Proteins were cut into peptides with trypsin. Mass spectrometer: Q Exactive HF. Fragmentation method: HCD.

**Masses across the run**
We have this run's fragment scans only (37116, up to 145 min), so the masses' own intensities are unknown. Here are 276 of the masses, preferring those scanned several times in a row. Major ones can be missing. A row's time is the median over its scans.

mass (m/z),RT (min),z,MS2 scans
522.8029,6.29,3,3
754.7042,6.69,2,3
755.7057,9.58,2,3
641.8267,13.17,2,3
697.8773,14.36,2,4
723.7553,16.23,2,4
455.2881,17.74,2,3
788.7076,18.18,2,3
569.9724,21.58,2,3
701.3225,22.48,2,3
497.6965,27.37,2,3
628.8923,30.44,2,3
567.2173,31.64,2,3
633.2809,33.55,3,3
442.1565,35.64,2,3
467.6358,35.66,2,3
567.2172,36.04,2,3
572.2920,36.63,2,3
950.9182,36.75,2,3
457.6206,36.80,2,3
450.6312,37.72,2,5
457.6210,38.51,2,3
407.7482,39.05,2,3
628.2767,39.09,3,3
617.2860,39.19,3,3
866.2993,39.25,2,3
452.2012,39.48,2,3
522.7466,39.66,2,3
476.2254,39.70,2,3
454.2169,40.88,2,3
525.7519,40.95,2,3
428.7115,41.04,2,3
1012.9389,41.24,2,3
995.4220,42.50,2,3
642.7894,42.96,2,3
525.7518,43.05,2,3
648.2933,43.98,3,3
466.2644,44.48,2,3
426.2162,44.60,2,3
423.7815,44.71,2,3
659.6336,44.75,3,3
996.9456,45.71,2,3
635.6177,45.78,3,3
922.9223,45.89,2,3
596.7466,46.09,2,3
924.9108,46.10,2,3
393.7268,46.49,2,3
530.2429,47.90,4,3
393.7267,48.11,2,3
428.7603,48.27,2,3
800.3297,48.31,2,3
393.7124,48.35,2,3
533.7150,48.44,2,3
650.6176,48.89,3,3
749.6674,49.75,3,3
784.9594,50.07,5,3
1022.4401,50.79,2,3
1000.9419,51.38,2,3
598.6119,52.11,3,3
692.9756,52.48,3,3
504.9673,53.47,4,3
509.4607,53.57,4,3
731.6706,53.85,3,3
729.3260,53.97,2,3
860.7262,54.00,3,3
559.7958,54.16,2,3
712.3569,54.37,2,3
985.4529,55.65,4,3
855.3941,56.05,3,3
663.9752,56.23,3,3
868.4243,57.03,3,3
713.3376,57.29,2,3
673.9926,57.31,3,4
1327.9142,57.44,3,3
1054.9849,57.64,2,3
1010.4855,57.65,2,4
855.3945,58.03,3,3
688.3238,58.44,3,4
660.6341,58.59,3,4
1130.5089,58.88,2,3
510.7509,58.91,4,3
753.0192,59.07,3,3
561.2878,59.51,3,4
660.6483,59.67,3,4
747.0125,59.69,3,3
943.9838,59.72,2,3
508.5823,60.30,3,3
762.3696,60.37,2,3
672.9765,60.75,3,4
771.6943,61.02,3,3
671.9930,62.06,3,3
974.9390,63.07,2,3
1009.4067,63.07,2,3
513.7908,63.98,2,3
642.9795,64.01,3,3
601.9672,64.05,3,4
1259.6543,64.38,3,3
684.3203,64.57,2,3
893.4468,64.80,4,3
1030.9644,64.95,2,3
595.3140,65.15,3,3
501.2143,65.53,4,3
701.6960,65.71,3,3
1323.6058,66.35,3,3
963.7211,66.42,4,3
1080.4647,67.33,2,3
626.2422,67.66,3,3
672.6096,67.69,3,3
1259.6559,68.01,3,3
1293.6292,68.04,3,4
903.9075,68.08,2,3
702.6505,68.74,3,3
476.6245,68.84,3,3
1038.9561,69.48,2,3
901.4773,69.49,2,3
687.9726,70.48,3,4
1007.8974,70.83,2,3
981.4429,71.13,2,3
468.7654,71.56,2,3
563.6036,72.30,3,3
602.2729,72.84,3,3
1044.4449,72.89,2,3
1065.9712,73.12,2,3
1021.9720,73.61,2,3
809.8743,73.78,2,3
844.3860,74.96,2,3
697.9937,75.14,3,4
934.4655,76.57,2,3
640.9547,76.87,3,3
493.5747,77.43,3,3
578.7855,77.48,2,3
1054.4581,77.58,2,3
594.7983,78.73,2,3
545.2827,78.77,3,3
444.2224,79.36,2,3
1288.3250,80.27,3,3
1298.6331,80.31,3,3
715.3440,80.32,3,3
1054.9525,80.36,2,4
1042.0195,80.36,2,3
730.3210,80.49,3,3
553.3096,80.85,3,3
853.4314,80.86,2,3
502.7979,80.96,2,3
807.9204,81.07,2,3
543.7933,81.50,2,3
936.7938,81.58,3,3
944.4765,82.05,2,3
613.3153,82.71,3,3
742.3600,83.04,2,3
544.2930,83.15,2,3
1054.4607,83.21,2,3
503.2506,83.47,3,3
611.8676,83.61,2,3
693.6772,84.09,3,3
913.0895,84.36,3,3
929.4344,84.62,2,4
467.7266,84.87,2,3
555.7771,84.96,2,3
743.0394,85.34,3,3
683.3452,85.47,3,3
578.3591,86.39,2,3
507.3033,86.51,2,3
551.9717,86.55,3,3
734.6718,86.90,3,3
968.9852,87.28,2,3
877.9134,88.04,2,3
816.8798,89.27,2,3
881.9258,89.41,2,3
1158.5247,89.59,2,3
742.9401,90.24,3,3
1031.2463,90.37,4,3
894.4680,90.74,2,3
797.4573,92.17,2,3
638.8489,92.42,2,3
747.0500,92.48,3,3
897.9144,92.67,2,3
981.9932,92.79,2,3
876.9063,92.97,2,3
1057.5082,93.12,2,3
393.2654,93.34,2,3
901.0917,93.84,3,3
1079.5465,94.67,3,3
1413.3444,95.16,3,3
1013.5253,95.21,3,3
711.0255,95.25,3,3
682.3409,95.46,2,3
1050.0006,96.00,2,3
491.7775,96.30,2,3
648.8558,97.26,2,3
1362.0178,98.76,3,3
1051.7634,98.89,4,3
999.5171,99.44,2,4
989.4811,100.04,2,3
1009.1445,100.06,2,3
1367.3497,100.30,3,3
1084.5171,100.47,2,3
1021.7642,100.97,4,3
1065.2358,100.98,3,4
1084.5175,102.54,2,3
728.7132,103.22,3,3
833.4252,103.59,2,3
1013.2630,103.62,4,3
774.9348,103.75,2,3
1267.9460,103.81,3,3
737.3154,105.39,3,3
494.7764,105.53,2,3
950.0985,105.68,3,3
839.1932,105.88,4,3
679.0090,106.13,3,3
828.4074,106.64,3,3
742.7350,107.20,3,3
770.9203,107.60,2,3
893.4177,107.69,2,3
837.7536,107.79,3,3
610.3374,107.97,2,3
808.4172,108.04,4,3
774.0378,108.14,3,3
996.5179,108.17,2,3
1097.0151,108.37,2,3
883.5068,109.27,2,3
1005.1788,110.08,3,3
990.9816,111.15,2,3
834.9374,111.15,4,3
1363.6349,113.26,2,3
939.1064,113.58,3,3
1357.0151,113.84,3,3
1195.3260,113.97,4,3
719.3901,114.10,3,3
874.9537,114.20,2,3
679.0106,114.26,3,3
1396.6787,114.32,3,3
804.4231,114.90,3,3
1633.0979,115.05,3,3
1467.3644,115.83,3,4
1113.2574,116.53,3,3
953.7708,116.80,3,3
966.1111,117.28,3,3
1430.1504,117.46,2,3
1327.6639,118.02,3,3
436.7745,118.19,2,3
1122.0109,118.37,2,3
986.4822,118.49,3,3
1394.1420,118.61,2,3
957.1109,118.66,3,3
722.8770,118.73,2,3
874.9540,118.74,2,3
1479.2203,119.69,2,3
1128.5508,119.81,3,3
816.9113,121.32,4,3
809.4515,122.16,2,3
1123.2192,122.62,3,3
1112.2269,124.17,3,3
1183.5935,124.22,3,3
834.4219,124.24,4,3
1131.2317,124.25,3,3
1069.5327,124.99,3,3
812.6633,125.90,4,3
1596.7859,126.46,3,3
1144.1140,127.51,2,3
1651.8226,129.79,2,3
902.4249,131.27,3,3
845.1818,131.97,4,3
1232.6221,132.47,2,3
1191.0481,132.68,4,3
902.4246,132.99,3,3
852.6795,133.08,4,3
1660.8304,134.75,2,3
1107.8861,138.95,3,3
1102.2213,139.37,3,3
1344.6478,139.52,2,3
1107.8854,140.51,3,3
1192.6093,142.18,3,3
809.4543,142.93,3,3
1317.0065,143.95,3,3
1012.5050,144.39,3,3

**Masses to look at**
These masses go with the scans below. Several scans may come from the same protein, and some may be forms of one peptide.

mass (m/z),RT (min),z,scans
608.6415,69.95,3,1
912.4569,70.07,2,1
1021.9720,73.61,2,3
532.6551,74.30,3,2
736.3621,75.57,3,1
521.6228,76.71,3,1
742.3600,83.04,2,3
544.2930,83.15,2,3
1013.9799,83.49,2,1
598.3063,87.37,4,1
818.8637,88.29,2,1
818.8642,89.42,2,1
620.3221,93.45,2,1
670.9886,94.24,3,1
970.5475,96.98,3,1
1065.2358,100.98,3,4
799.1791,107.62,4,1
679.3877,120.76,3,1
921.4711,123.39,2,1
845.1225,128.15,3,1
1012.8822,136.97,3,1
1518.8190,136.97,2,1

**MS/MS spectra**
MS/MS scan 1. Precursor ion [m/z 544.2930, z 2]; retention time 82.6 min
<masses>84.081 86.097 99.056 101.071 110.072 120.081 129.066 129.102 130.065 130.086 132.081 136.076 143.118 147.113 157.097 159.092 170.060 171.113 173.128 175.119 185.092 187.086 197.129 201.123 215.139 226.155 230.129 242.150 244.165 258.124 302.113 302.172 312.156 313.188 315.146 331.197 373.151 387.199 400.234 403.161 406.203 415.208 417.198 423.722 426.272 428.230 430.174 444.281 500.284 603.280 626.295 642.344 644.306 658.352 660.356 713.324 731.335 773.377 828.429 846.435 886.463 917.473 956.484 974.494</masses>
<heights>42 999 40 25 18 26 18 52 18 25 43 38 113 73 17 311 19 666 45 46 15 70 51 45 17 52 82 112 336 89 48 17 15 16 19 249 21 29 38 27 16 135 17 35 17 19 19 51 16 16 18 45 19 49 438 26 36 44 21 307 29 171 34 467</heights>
Annotation: no assignments
Likeliest peptide: no peptide assigned

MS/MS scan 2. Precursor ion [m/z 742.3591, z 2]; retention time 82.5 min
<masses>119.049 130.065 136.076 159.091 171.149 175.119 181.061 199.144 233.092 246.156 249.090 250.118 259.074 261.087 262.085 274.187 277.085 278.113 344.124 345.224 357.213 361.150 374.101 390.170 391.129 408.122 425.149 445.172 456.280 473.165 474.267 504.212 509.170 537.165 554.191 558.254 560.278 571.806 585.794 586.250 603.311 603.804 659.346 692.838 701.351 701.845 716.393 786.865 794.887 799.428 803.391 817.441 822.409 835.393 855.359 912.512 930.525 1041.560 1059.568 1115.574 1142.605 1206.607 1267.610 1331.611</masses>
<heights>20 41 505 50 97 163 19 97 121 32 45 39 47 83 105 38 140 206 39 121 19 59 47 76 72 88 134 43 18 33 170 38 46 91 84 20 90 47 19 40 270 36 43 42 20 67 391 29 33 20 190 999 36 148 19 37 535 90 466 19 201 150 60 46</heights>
Annotation: no assignments
Likeliest peptide: unknown

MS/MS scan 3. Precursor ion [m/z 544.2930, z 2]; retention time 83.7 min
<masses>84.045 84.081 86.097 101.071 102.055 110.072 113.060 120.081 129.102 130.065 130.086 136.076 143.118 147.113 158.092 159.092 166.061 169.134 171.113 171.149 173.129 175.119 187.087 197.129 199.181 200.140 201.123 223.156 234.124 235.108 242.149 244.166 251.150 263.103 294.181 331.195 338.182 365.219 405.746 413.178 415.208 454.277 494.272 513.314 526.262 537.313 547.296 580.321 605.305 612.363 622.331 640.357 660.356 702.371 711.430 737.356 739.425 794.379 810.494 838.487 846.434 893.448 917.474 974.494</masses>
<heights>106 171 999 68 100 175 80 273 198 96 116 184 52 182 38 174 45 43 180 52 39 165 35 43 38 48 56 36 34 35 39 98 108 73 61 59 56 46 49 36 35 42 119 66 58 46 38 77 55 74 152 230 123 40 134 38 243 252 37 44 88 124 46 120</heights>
Annotation: immonium K-NH3 at 84.08; immonium L/I at 86.10; y1-H2O at 129.10; y1-NH3 at 130.09; a2 at 143.12; y1 at 147.11; immonium W at 159.09; b2 at 171.11; b3 at 242.15; y3 at 331.20; y7-NH3++ at 415.21; y6 at 660.36; y7 at 846.43; y8 at 917.47; y9 at 974.49
Likeliest peptide: LGAWDTLAP[Oxidation]K
Probability: 35%
Other candidates: LGAW[Oxidation]DTLAPK 5%
The peaks do not settle the modification site.

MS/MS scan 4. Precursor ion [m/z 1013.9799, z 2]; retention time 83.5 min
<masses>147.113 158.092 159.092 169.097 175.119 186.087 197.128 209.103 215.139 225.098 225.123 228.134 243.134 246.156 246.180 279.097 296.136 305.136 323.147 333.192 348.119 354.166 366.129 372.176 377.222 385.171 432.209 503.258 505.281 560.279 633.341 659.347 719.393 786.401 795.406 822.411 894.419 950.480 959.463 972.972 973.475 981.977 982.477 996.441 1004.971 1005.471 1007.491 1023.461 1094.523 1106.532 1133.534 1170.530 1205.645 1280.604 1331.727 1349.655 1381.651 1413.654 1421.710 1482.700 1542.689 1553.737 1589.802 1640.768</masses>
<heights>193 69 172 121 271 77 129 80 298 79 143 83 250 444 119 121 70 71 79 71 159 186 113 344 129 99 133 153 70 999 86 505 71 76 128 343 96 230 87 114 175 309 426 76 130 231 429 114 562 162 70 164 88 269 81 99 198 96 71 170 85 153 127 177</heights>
Annotation: y1 at 147.11; a2 at 215.14; b2-H2O at 225.12; b2 at 243.13; y2 at 246.18; b3-H2O at 354.17; b3 at 372.18; y3 at 377.22; y4 at 505.28; y6 at 633.34; y8 at 894.42; y9-CH4SO at 959.46; precursor-CH4SO++ at 981.98; precursor-CH4SO++ M+1 at 982.48; precursor-H2O++ at 1004.97; precursor-NH3++ at 1005.47; y9 at 1023.46; y10-CH4SO at 1106.53; b9 at 1133.53; y10 at 1170.53; y11-H2O at 1280.60; y12-CH4SO at 1349.66; y12 at 1413.65; y13 at 1542.69
Likeliest peptide: EIELEDKFENM[Oxidation]GAQMVK
Probability: 99%

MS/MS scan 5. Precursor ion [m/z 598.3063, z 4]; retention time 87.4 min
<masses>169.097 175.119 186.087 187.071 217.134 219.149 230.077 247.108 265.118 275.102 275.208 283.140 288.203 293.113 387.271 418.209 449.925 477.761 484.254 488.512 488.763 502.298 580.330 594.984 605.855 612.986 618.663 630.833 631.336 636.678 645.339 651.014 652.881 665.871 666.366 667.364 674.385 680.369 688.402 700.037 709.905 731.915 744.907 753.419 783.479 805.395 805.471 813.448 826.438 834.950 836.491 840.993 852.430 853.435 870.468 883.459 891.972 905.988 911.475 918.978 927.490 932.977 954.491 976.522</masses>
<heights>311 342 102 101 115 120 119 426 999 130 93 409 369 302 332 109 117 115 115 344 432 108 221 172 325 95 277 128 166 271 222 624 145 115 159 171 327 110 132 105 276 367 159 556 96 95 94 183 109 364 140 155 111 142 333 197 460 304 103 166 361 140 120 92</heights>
Annotation: no assignments
Likeliest peptide: no confident match

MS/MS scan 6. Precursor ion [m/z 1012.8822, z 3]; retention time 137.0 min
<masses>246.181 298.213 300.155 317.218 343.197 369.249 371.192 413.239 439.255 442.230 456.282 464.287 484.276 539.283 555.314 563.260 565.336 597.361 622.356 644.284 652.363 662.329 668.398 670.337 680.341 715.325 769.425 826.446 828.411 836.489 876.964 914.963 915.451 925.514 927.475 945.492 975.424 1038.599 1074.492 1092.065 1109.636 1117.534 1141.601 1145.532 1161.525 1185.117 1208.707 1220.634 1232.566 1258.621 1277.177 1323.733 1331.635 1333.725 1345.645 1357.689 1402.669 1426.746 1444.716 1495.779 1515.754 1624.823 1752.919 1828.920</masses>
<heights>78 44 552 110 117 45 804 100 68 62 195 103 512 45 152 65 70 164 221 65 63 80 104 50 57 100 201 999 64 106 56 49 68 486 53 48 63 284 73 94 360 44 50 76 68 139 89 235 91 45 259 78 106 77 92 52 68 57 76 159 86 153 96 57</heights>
Annotation: y2 at 246.18; int AII at 298.21; b3 at 300.16; y3 at 317.22; a4 at 343.20; int AIIA at 369.25; b4 at 371.19; int LDAI at 413.24; a5 at 456.28; y4 at 464.29; b5 at 484.28; y5 at 565.34; b6 at 597.36; y6 at 622.36; b7 at 668.40; y7 at 769.43; y8 at 826.45; b9-H2O at 836.49; y17++ at 876.96; b18++ at 914.96; y9 at 925.51; y10 at 1038.60; y21++ at 1092.07; y11 at 1109.64; y22++ at 1141.60; y23++ at 1185.12; y12 at 1208.71; y24++ at 1220.63; y25++ at 1277.18; y13 at 1323.73; y26++ at 1333.73; y28++ at 1426.75; y15 at 1495.78; y16 at 1624.82; y17 at 1752.92; b18 at 1828.92
Likeliest peptide: ALDAIIASVTESLKEGDDVALVGFGTFAVK
Probability: 90%

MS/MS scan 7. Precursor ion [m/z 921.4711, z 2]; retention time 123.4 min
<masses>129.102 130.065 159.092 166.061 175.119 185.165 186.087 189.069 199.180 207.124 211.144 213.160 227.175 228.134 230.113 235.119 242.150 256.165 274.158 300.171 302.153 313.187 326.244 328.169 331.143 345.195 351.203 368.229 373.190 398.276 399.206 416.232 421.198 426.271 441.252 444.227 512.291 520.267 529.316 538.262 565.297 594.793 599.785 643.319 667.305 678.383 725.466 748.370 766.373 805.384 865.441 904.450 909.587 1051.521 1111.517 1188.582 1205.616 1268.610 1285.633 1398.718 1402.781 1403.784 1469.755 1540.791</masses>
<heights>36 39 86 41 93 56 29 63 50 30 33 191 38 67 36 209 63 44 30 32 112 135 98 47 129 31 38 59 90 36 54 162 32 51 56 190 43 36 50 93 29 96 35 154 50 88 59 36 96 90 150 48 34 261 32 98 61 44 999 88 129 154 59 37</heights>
Annotation: immonium W at 159.09; y1 at 175.12; b2 at 189.07; int PH-CO at 207.12; int LP at 211.14; int PH at 235.12; int GIA at 242.15; int IAA at 256.17; a3 at 274.16; b3 at 302.15; int GIAA at 313.19; a4 at 345.20; b4 at 373.19; a5 at 416.23; int PHW at 421.20; b5 at 444.23; int PHWV at 520.27; y4 at 538.26; y9++ at 594.79; y10++ at 643.32; y5 at 667.31; y6-H2O at 748.37; y6 at 766.37; y7 at 865.44; y8 at 1051.52; y9 at 1188.58; y10-NH3 at 1268.61; y10 at 1285.63; y11 at 1398.72; y12 at 1469.76; y13 at 1540.79
Likeliest peptide: MGIAALPHWVVESFER
Probability: 99%

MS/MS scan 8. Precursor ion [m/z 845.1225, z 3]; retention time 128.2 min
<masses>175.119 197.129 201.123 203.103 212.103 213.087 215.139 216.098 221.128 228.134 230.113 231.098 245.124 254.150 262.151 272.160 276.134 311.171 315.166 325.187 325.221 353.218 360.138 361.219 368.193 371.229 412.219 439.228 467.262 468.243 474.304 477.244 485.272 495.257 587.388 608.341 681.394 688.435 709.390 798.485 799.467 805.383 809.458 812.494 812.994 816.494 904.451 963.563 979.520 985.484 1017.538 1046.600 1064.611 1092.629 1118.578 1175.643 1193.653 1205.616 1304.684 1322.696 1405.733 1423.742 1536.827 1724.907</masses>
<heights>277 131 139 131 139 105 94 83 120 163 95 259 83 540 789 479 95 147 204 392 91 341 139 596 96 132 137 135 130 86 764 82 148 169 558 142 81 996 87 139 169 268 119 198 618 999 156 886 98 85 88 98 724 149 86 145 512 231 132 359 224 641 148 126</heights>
Annotation: y1 at 175.12; int PV at 197.13; int VT at 201.12; int TE-CO at 203.10; int QT-H2O at 212.10; int TE-H2O at 213.09; int TI at 215.14; int QS at 216.10; int VQ at 228.13; int QT at 230.11; int TE at 231.10; y2-NH3 at 245.12; y2 at 262.15; int FQ at 276.13; int VQS at 315.17; int VQP at 325.19; int TEE at 360.14; y3 at 361.22; int PVQS at 412.22; b5-H2O at 467.26; b5-NH3 at 468.24; y4 at 474.30; b5 at 485.27; y5 at 587.39; b7 at 681.39; y6 at 688.44; y7-H2O at 798.49; y7-NH3 at 799.47; b8 at 809.46; y7 at 816.49; y8 at 963.56; b10-H2O at 979.52; y9-H2O at 1046.60; y9 at 1064.61; y10-H2O at 1175.64; y10 at 1193.65; y11-H2O at 1304.68; y11 at 1322.70; y12-H2O at 1405.73; y12 at 1423.74; y13 at 1536.83; y15 at 1724.91
Likeliest peptide: GVTVQPVQSTITEETFQTLLVSR
Probability: 98%

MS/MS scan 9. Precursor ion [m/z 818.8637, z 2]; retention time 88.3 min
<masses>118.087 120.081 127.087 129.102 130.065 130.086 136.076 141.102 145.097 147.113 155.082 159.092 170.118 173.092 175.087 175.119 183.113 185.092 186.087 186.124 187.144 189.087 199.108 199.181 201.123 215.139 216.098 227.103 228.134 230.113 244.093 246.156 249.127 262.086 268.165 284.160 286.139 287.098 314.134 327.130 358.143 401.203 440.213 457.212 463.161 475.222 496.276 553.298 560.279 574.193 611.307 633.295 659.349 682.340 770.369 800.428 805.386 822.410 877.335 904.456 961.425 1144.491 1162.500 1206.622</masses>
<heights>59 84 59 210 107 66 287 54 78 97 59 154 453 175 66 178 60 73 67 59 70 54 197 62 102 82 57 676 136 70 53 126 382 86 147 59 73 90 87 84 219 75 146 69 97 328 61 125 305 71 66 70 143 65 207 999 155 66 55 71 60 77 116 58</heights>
Annotation: y1 at 118.09; a2 at 145.10; b2-H2O at 155.08; b2 at 173.09; y2 at 249.13; b3-H2O at 268.17; int IDG at 286.14; int SPE at 314.13; int PEM at 358.14; b4 at 401.20; b5-H2O at 440.21; y4-H2O at 457.21; int NM[Oxidation]NS at 463.16; y4 at 475.22; b6-H2O at 553.30; b7-H2O at 682.34; b9 at 961.43; b11-H2O at 1144.49; b11 at 1162.50
Likeliest peptide: ATIDGLENM[Oxidation]NSPEMV
Probability: 90%

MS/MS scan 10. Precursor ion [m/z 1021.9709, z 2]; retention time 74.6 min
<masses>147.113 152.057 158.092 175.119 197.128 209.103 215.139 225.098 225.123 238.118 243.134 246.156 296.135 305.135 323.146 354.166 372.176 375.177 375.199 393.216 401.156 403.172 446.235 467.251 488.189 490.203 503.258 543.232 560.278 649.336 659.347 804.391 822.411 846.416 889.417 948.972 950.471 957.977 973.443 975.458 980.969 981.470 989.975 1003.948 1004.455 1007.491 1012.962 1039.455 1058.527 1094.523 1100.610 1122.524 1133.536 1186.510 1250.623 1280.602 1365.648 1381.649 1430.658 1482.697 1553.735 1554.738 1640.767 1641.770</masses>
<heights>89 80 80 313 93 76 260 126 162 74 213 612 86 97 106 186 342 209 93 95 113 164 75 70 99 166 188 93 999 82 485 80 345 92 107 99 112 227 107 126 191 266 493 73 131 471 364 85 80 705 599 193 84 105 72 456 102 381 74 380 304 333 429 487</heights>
Against scan 4, this peptide measures about 15.98 Da heavier. Shared peaks include scan 4's b2, b3, b9 and y1. Shifted by that mass: that scan's y6 to 649.34, y9 to 1039.46.
Annotation: y1 at 147.11; a2 at 215.14; b2-H2O at 225.12; b2 at 243.13; b3-H2O at 354.17; b3 at 372.18; y3 at 393.22; b4-H2O at 467.25; y6 at 649.34; y8-CH4SO at 846.42; y9-CH4SO at 975.46; precursor-CH4SO++ at 989.98; precursor-H2O++ at 1012.96; y9 at 1039.46; y10-CH4SO at 1122.52; b9 at 1133.54; y11-CH4SO at 1250.62; y12-CH4SO at 1365.65
Likeliest peptide: EIELEDKFENM[Oxidation]GAQM[Oxidation]VK
Probability: 99%

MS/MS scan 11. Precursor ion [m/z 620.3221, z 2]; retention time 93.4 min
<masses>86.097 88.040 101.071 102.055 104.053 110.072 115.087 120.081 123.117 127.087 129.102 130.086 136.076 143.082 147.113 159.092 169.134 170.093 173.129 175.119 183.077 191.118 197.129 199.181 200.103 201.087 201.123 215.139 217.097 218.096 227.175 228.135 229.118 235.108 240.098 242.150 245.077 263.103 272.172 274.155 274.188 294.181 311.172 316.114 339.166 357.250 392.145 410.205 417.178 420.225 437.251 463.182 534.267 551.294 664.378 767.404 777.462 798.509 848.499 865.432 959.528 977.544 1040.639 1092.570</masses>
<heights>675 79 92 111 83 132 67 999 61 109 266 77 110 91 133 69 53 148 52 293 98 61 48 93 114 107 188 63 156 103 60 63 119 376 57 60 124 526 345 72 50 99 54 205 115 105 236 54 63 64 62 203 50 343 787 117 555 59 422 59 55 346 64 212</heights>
Annotation: immonium L/I at 86.10; immonium D at 88.04; immonium E at 102.06; immonium F at 120.08; immonium Y at 136.08; y1 at 175.12; int EA-H2O at 183.08; int II-CO at 199.18; int EA at 201.09; int II at 227.18; int IN at 228.14; a2 at 235.11; int DE at 245.08; b2 at 263.10; y2 at 274.19; int DEA at 316.11; b3 at 392.15; y3-NH3 at 420.23; y3 at 437.25; b4 at 463.18; y4-NH3 at 534.27; y4 at 551.29; y5 at 664.38; y6 at 777.46; y7 at 848.50; y8-H2O at 959.53; y8 at 977.54; y9 at 1092.57
Likeliest peptide: FDEAIINYVR
Probability: 99%

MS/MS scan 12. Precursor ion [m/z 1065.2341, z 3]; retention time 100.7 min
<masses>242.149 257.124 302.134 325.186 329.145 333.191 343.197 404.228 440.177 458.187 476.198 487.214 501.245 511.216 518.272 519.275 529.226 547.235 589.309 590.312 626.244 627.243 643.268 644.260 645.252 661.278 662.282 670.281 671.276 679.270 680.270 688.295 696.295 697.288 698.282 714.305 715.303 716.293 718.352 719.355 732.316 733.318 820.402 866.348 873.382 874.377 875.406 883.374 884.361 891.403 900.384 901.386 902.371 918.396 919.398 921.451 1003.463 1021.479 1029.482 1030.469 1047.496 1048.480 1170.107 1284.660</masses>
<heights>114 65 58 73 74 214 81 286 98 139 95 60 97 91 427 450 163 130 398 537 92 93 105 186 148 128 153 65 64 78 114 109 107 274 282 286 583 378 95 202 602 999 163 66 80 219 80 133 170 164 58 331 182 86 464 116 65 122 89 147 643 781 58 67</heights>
Annotation: no assignments
Likeliest peptide: none found

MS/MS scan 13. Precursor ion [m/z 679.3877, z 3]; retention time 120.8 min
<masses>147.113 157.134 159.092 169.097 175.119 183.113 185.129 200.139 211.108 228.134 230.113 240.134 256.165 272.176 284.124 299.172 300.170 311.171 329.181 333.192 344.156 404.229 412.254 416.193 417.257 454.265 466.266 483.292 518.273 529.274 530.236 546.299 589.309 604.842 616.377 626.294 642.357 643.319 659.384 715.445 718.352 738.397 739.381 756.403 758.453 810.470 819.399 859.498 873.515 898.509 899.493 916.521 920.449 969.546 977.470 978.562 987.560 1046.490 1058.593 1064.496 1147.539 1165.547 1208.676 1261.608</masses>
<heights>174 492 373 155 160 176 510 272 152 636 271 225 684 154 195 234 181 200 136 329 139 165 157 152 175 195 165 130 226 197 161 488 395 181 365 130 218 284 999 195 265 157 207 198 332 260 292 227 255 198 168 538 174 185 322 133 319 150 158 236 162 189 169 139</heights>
Annotation: a2 at 157.13; int PA at 169.10; y1 at 175.12; b2 at 185.13; int IN-CO at 200.14; int IN at 228.13; int AGT at 230.11; int PAA at 240.13; b3 at 256.17; int DPA at 284.12; int AIN at 299.17; int PAAA at 311.17; int AGTV at 329.18; int LAIN at 412.25; y3 at 417.26; b5-NH3 at 466.27; b5 at 483.29; y4-NH3 at 529.27; y4 at 546.30; y12-H2O++ at 604.84; y5-NH3 at 642.36; y5 at 659.38; y6 at 758.45; b8 at 810.47; y7 at 859.50; y8-H2O at 898.51; y8-NH3 at 899.49; y8 at 916.52; y9-H2O at 969.55; b10 at 978.56; y9 at 987.56; y10 at 1058.59; y12-H2O at 1208.68
Likeliest peptide: ALAINLVDPAAAGTVIEK[Carbamyl]AR
Probability: 90%

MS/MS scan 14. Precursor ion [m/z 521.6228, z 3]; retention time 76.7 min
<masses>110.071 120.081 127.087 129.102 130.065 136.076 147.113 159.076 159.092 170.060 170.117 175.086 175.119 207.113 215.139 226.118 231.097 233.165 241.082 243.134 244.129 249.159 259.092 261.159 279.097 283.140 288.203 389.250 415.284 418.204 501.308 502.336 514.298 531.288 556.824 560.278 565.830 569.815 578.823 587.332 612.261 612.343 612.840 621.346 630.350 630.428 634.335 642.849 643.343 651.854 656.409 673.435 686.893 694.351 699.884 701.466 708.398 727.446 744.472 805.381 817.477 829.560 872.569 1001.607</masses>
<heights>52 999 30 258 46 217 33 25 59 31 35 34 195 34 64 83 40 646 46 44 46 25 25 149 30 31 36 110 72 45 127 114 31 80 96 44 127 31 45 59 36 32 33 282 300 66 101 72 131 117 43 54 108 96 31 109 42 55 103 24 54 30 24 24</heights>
Annotation: no assignments
Likeliest peptide: none found

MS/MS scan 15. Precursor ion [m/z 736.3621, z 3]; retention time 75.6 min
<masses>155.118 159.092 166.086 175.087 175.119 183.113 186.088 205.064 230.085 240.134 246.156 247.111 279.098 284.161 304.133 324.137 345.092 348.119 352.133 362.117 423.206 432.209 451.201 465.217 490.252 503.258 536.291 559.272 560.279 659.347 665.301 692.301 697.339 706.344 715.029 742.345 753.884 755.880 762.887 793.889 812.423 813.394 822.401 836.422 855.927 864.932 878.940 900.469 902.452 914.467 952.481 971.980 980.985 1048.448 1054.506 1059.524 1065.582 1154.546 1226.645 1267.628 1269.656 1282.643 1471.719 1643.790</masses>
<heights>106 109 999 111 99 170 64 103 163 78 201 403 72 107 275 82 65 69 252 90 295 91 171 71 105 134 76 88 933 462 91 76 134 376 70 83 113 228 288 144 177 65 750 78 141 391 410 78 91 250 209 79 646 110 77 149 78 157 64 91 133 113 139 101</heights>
Annotation: b2-CH4SO at 183.11; b3-CH4SO at 240.13; b2 at 247.11; b3 at 304.13; int M[Oxidation]GF at 352.13; a4 at 423.21; b4 at 451.20; int M[Oxidation]GFI at 465.22; y4 at 490.25; y13-NH3++ at 706.34; precursor-CH4SO+++ at 715.03; y15++ at 793.89; y16-H2O++ at 813.39; y16++ at 822.40; y17++ at 878.94; y8 at 902.45; b18-H2O++ at 914.47; y18++ at 952.48; y19-H2O++ at 971.98; y19++ at 980.99; y20++ at 1054.51; y11 at 1226.65; y16 at 1643.79
Likeliest peptide: VM[Oxidation]GFIGGTSDRPAPISDKEVD
Probability: 99%

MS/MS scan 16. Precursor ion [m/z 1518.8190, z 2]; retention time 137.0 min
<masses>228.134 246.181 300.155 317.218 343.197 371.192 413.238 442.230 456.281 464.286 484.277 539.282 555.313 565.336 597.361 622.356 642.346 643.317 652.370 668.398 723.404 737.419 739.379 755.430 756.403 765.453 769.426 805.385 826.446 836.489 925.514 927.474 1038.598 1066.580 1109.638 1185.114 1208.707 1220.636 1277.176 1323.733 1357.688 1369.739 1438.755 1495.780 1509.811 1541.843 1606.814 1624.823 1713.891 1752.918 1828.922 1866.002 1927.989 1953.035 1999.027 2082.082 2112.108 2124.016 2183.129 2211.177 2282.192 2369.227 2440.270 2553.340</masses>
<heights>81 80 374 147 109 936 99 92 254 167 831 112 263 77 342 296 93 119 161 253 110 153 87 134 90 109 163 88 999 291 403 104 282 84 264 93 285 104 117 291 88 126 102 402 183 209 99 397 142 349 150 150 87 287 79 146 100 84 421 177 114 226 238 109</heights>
Same neutral mass as scan 6, in a different charge state and at about the same time. Shared peaks include scan 6's y12, y13, y15, y16, y17, y23++, y24++ and y25++.
Annotation: y2 at 246.18; b3 at 300.16; y3 at 317.22; a4 at 343.20; b4 at 371.19; int LDAI at 413.24; a5 at 456.28; y4 at 464.29; b5 at 484.28; y5 at 565.34; b6 at 597.36; y6 at 622.36; b7 at 668.40; b8-H2O at 737.42; b8 at 755.43; y7 at 769.43; y8 at 826.45; b9-H2O at 836.49; y9 at 925.51; y10 at 1038.60; b11-H2O at 1066.58; y11 at 1109.64; y23++ at 1185.11; y12 at 1208.71; y24++ at 1220.64; y25++ at 1277.18; y13 at 1323.73; y14 at 1438.76; y15 at 1495.78; precursor-H2O++ at 1509.81; b15 at 1541.84; y16-H2O at 1606.81; y16 at 1624.82; b17 at 1713.89; y17 at 1752.92; b18 at 1828.92; y18 at 1866.00; b19 at 1927.99; y19 at 1953.04; b20 at 1999.03; y20 at 2082.08; b21 at 2112.11; y21 at 2183.13; b22 at 2211.18; y22 at 2282.19; y23 at 2369.23; y24 at 2440.27; y25 at 2553.34
Likeliest peptide: ALDAIIASVTESLKEGDDVALVGFGTFAVK
Probability: 90%

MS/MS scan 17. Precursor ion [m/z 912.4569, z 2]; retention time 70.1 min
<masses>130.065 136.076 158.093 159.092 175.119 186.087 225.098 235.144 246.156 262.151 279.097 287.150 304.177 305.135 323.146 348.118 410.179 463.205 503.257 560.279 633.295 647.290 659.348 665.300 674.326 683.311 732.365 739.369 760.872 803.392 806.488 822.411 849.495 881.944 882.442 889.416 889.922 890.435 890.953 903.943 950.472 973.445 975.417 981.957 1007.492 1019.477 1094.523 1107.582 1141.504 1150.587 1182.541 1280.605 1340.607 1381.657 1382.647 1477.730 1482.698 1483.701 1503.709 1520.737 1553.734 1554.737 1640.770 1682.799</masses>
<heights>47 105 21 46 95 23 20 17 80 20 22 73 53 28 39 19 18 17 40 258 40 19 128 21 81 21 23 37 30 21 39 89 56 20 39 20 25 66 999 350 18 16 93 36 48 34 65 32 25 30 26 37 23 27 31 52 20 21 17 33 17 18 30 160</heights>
Annotation: immonium Y at 136.08; y1-NH3 at 158.09; y1 at 175.12; b2-NH3 at 287.15; b2 at 304.18; b6 at 674.33; b12++ at 683.31; y13++ at 760.87; y6 at 849.50; precursor-NH3++ at 903.94; b9 at 975.42; y9 at 1150.59; y13-NH3 at 1503.71; y13 at 1520.74
Likeliest peptide: FRPGTDEGDYQVK[Carbamyl]LR
Probability: 40%

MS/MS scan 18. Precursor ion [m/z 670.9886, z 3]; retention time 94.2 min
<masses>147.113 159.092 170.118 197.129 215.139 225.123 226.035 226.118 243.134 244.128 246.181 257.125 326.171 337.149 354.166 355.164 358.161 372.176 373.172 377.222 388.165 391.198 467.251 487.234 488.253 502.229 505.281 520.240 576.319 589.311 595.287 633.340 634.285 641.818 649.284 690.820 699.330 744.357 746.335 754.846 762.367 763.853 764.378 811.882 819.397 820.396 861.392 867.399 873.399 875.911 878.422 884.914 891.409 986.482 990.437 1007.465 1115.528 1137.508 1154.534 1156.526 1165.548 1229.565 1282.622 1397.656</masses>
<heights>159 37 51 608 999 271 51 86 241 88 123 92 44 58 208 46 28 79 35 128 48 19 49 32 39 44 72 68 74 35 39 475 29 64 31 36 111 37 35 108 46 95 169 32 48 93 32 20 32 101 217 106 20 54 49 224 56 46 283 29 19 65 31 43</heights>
Compared with scan 4, this peptide measures about 16.00 Da lighter. Recurring here: scan 4's b2, b3, y1, y2, y3, y4 and y6. Moved by the same mass: scan 4's y8 to 878.42, y9 to 1007.47, y10 to 1154.53, y12 to 1397.66.
Annotation: y1 at 147.11; a2 at 215.14; b2-H2O at 225.12; b2 at 243.13; int DK at 244.13; y2 at 246.18; int GAQ at 257.13; b3-H2O at 354.17; int EDK-H2O at 355.16; int LED at 358.16; b3 at 372.18; int EDK at 373.17; y3 at 377.22; int MGAQ at 388.17; int DKF at 391.20; b4-H2O at 467.25; y4-NH3 at 488.25; y4 at 505.28; int EDKF at 520.24; y5 at 576.32; y6 at 633.34; y11++ at 641.82; y12-NH3++ at 690.82; y12++ at 699.33; y13-H2O++ at 754.85; y13++ at 763.85; y7 at 764.38; y14-NH3++ at 811.88; y14++ at 820.40; y8-NH3 at 861.39; y15-H2O++ at 875.91; y8 at 878.42; y15++ at 884.91; b8-H2O at 986.48; y9-NH3 at 990.44; y9 at 1007.47; b9-H2O at 1115.53; y10-NH3 at 1137.51; y10 at 1154.53; b10-H2O at 1229.57; y11 at 1282.62; y12 at 1397.66
Likeliest peptide: EIELEDKFENMGAQMVK
Probability: 99%

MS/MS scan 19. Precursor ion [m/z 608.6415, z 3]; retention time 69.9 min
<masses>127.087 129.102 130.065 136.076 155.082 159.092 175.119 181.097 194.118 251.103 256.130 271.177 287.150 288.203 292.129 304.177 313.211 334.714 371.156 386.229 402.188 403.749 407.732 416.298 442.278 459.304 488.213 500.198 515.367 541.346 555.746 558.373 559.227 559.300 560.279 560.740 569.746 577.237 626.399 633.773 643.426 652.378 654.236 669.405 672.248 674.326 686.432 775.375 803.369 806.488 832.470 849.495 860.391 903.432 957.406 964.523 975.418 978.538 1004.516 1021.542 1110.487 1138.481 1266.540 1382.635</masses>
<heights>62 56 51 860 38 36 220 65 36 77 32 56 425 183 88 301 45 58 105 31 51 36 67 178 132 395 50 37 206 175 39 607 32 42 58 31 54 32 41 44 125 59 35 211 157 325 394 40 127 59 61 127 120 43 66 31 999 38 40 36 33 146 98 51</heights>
Annotation: int PG-CO at 127.09; immonium Y at 136.08; int PG at 155.08; y1 at 175.12; int PGT at 256.13; y2-NH3 at 271.18; b2-NH3 at 287.15; y2 at 288.20; int YQ at 292.13; b2 at 304.18; int PGTD at 371.16; b7++ at 402.19; y3-NH3 at 442.28; y3 at 459.30; b9++ at 488.21; int PGTDE at 500.20; y4-NH3 at 541.35; y4 at 558.37; b5 at 559.30; b10-H2O++ at 560.74; b10++ at 569.75; b11++ at 633.77; y5-NH3 at 669.41; b6 at 674.33; y5 at 686.43; a7 at 775.38; b7 at 803.37; y6-NH3 at 832.47; y6 at 849.50; b8 at 860.39; b9-H2O at 957.41; y7 at 964.52; b9 at 975.42; y8-NH3 at 1004.52; y8 at 1021.54; a10 at 1110.49; b10 at 1138.48; b11 at 1266.54
Likeliest peptide: FRPGTDEGDYQVK[Carbamyl]LR
Probability: 90%

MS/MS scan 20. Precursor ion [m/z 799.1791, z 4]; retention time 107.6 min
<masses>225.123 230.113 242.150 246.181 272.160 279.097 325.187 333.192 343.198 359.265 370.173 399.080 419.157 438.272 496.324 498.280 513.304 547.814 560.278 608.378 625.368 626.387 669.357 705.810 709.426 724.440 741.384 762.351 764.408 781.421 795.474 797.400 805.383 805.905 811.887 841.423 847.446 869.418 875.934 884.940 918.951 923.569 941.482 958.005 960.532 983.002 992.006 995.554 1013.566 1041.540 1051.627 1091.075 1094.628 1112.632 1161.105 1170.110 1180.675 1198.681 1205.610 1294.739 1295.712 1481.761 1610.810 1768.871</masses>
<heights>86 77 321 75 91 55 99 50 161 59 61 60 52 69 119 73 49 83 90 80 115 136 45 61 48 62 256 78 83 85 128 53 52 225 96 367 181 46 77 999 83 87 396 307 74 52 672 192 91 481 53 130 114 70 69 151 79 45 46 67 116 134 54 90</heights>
Annotation: no assignments
Likeliest peptide: no peptide assigned

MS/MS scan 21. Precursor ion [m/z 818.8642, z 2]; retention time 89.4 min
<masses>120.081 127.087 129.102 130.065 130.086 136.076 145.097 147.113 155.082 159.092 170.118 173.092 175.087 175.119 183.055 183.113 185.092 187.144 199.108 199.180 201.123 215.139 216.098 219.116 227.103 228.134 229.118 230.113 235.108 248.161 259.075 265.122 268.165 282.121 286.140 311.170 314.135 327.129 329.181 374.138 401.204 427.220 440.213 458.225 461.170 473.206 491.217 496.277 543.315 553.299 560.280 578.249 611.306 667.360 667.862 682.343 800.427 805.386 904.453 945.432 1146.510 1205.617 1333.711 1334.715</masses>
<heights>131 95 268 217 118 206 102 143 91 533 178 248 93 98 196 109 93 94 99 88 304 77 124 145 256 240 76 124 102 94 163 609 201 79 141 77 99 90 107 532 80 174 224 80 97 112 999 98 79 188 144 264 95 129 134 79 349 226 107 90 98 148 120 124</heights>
Annotation: a2 at 145.10; b2-H2O at 155.08; b2 at 173.09; y2-CH4SO at 201.12; y2 at 265.12; b3-H2O at 268.17; int IDG at 286.14; int SPE at 314.14; int PEM[Oxidation] at 374.14; b4 at 401.20; y4-CH4SO at 427.22; b5-H2O at 440.21; b5 at 458.23; int SPEM[Oxidation] at 461.17; y4-H2O at 473.21; y4 at 491.22; b6-H2O at 553.30; y5 at 578.25; b7-H2O at 682.34; b9 at 945.43; b11 at 1146.51
Likeliest peptide: ATIDGLENMNSPEM[Oxidation]V
Probability: 99%

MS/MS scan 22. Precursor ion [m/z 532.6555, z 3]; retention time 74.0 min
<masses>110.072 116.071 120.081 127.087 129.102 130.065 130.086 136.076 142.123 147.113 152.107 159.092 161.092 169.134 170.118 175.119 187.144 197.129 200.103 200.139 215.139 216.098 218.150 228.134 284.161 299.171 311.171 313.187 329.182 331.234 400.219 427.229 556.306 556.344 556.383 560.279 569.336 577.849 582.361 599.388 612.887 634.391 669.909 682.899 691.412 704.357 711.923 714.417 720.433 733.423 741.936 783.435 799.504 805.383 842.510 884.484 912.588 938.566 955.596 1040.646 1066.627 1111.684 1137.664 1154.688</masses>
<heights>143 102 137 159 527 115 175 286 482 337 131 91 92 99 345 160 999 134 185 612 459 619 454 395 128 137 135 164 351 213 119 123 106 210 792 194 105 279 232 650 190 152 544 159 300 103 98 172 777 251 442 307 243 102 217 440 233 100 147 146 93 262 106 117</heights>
Annotation: no assignments
Likeliest peptide: not identified

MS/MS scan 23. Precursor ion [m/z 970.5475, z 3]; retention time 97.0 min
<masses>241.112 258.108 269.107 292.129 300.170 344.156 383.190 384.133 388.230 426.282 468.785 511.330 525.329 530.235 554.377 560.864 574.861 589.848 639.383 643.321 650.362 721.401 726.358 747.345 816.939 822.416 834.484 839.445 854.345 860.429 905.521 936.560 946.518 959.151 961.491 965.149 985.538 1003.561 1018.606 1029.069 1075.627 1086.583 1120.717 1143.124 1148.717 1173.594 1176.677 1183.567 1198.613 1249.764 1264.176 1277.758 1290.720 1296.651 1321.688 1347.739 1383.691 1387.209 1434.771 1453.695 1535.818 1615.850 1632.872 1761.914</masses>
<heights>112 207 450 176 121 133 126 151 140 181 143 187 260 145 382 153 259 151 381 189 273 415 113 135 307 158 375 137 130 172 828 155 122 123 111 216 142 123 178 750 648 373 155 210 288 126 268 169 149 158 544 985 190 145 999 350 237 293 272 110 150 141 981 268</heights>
Annotation: y3-NH3 at 300.17; int PGVE at 383.19; y4 at 388.23; b4 at 426.28; b9++ at 468.79; b10++ at 525.33; b5 at 554.38; b11++ at 574.86; b12++ at 639.38; y6 at 650.36; y7 at 721.40; y17++ at 816.94; y8 at 834.48; y9 at 905.52; b9 at 936.56; b19++ at 946.52; y10 at 1018.61; y11 at 1075.63; a11 at 1120.72; b11 at 1148.72; y12 at 1176.68; a12 at 1249.76; b12 at 1277.76; y13 at 1290.72; y14 at 1347.74; y15 at 1434.77; y16 at 1535.82; y17-NH3 at 1615.85; y17 at 1632.87; y18 at 1761.91
Likeliest peptide: RGVLKPGVELVEPTSGNTGIALAYVAAAR
Probability: 99%

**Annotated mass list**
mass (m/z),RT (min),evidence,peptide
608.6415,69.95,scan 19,FRPGTDEGDYQVK[Carbamyl]LR
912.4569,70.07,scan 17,FRPGTDEGDYQVK[Carbamyl]LR (only a guess)
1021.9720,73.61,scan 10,EIELEDKFENM[Oxidation]GAQM[Oxidation]VK
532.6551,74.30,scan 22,no label
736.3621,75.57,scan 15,VM[Oxidation]GFIGGTSDRPAPISDKEVD
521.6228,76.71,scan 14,no label
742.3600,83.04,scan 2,no label
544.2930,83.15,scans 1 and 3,LGAWDTLAP[Oxidation]K (only a guess)
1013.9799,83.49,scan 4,EIELEDKFENM[Oxidation]GAQMVK
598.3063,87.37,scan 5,no label
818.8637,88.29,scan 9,ATIDGLENM[Oxidation]NSPEMV
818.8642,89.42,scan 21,ATIDGLENMNSPEM[Oxidation]V
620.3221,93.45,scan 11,FDEAIINYVR
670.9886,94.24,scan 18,EIELEDKFENMGAQMVK
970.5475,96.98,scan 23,RGVLKPGVELVEPTSGNTGIALAYVAAAR
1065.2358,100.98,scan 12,no label
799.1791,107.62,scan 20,no label
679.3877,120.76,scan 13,ALAINLVDPAAAGTVIEK[Carbamyl]AR
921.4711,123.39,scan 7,MGIAALPHWVVESFER
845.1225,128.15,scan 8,GVTVQPVQSTITEETFQTLLVSR
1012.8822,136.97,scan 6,ALDAIIASVTESLKEGDDVALVGFGTFAVK
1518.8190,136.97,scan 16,ALDAIIASVTESLKEGDDVALVGFGTFAVK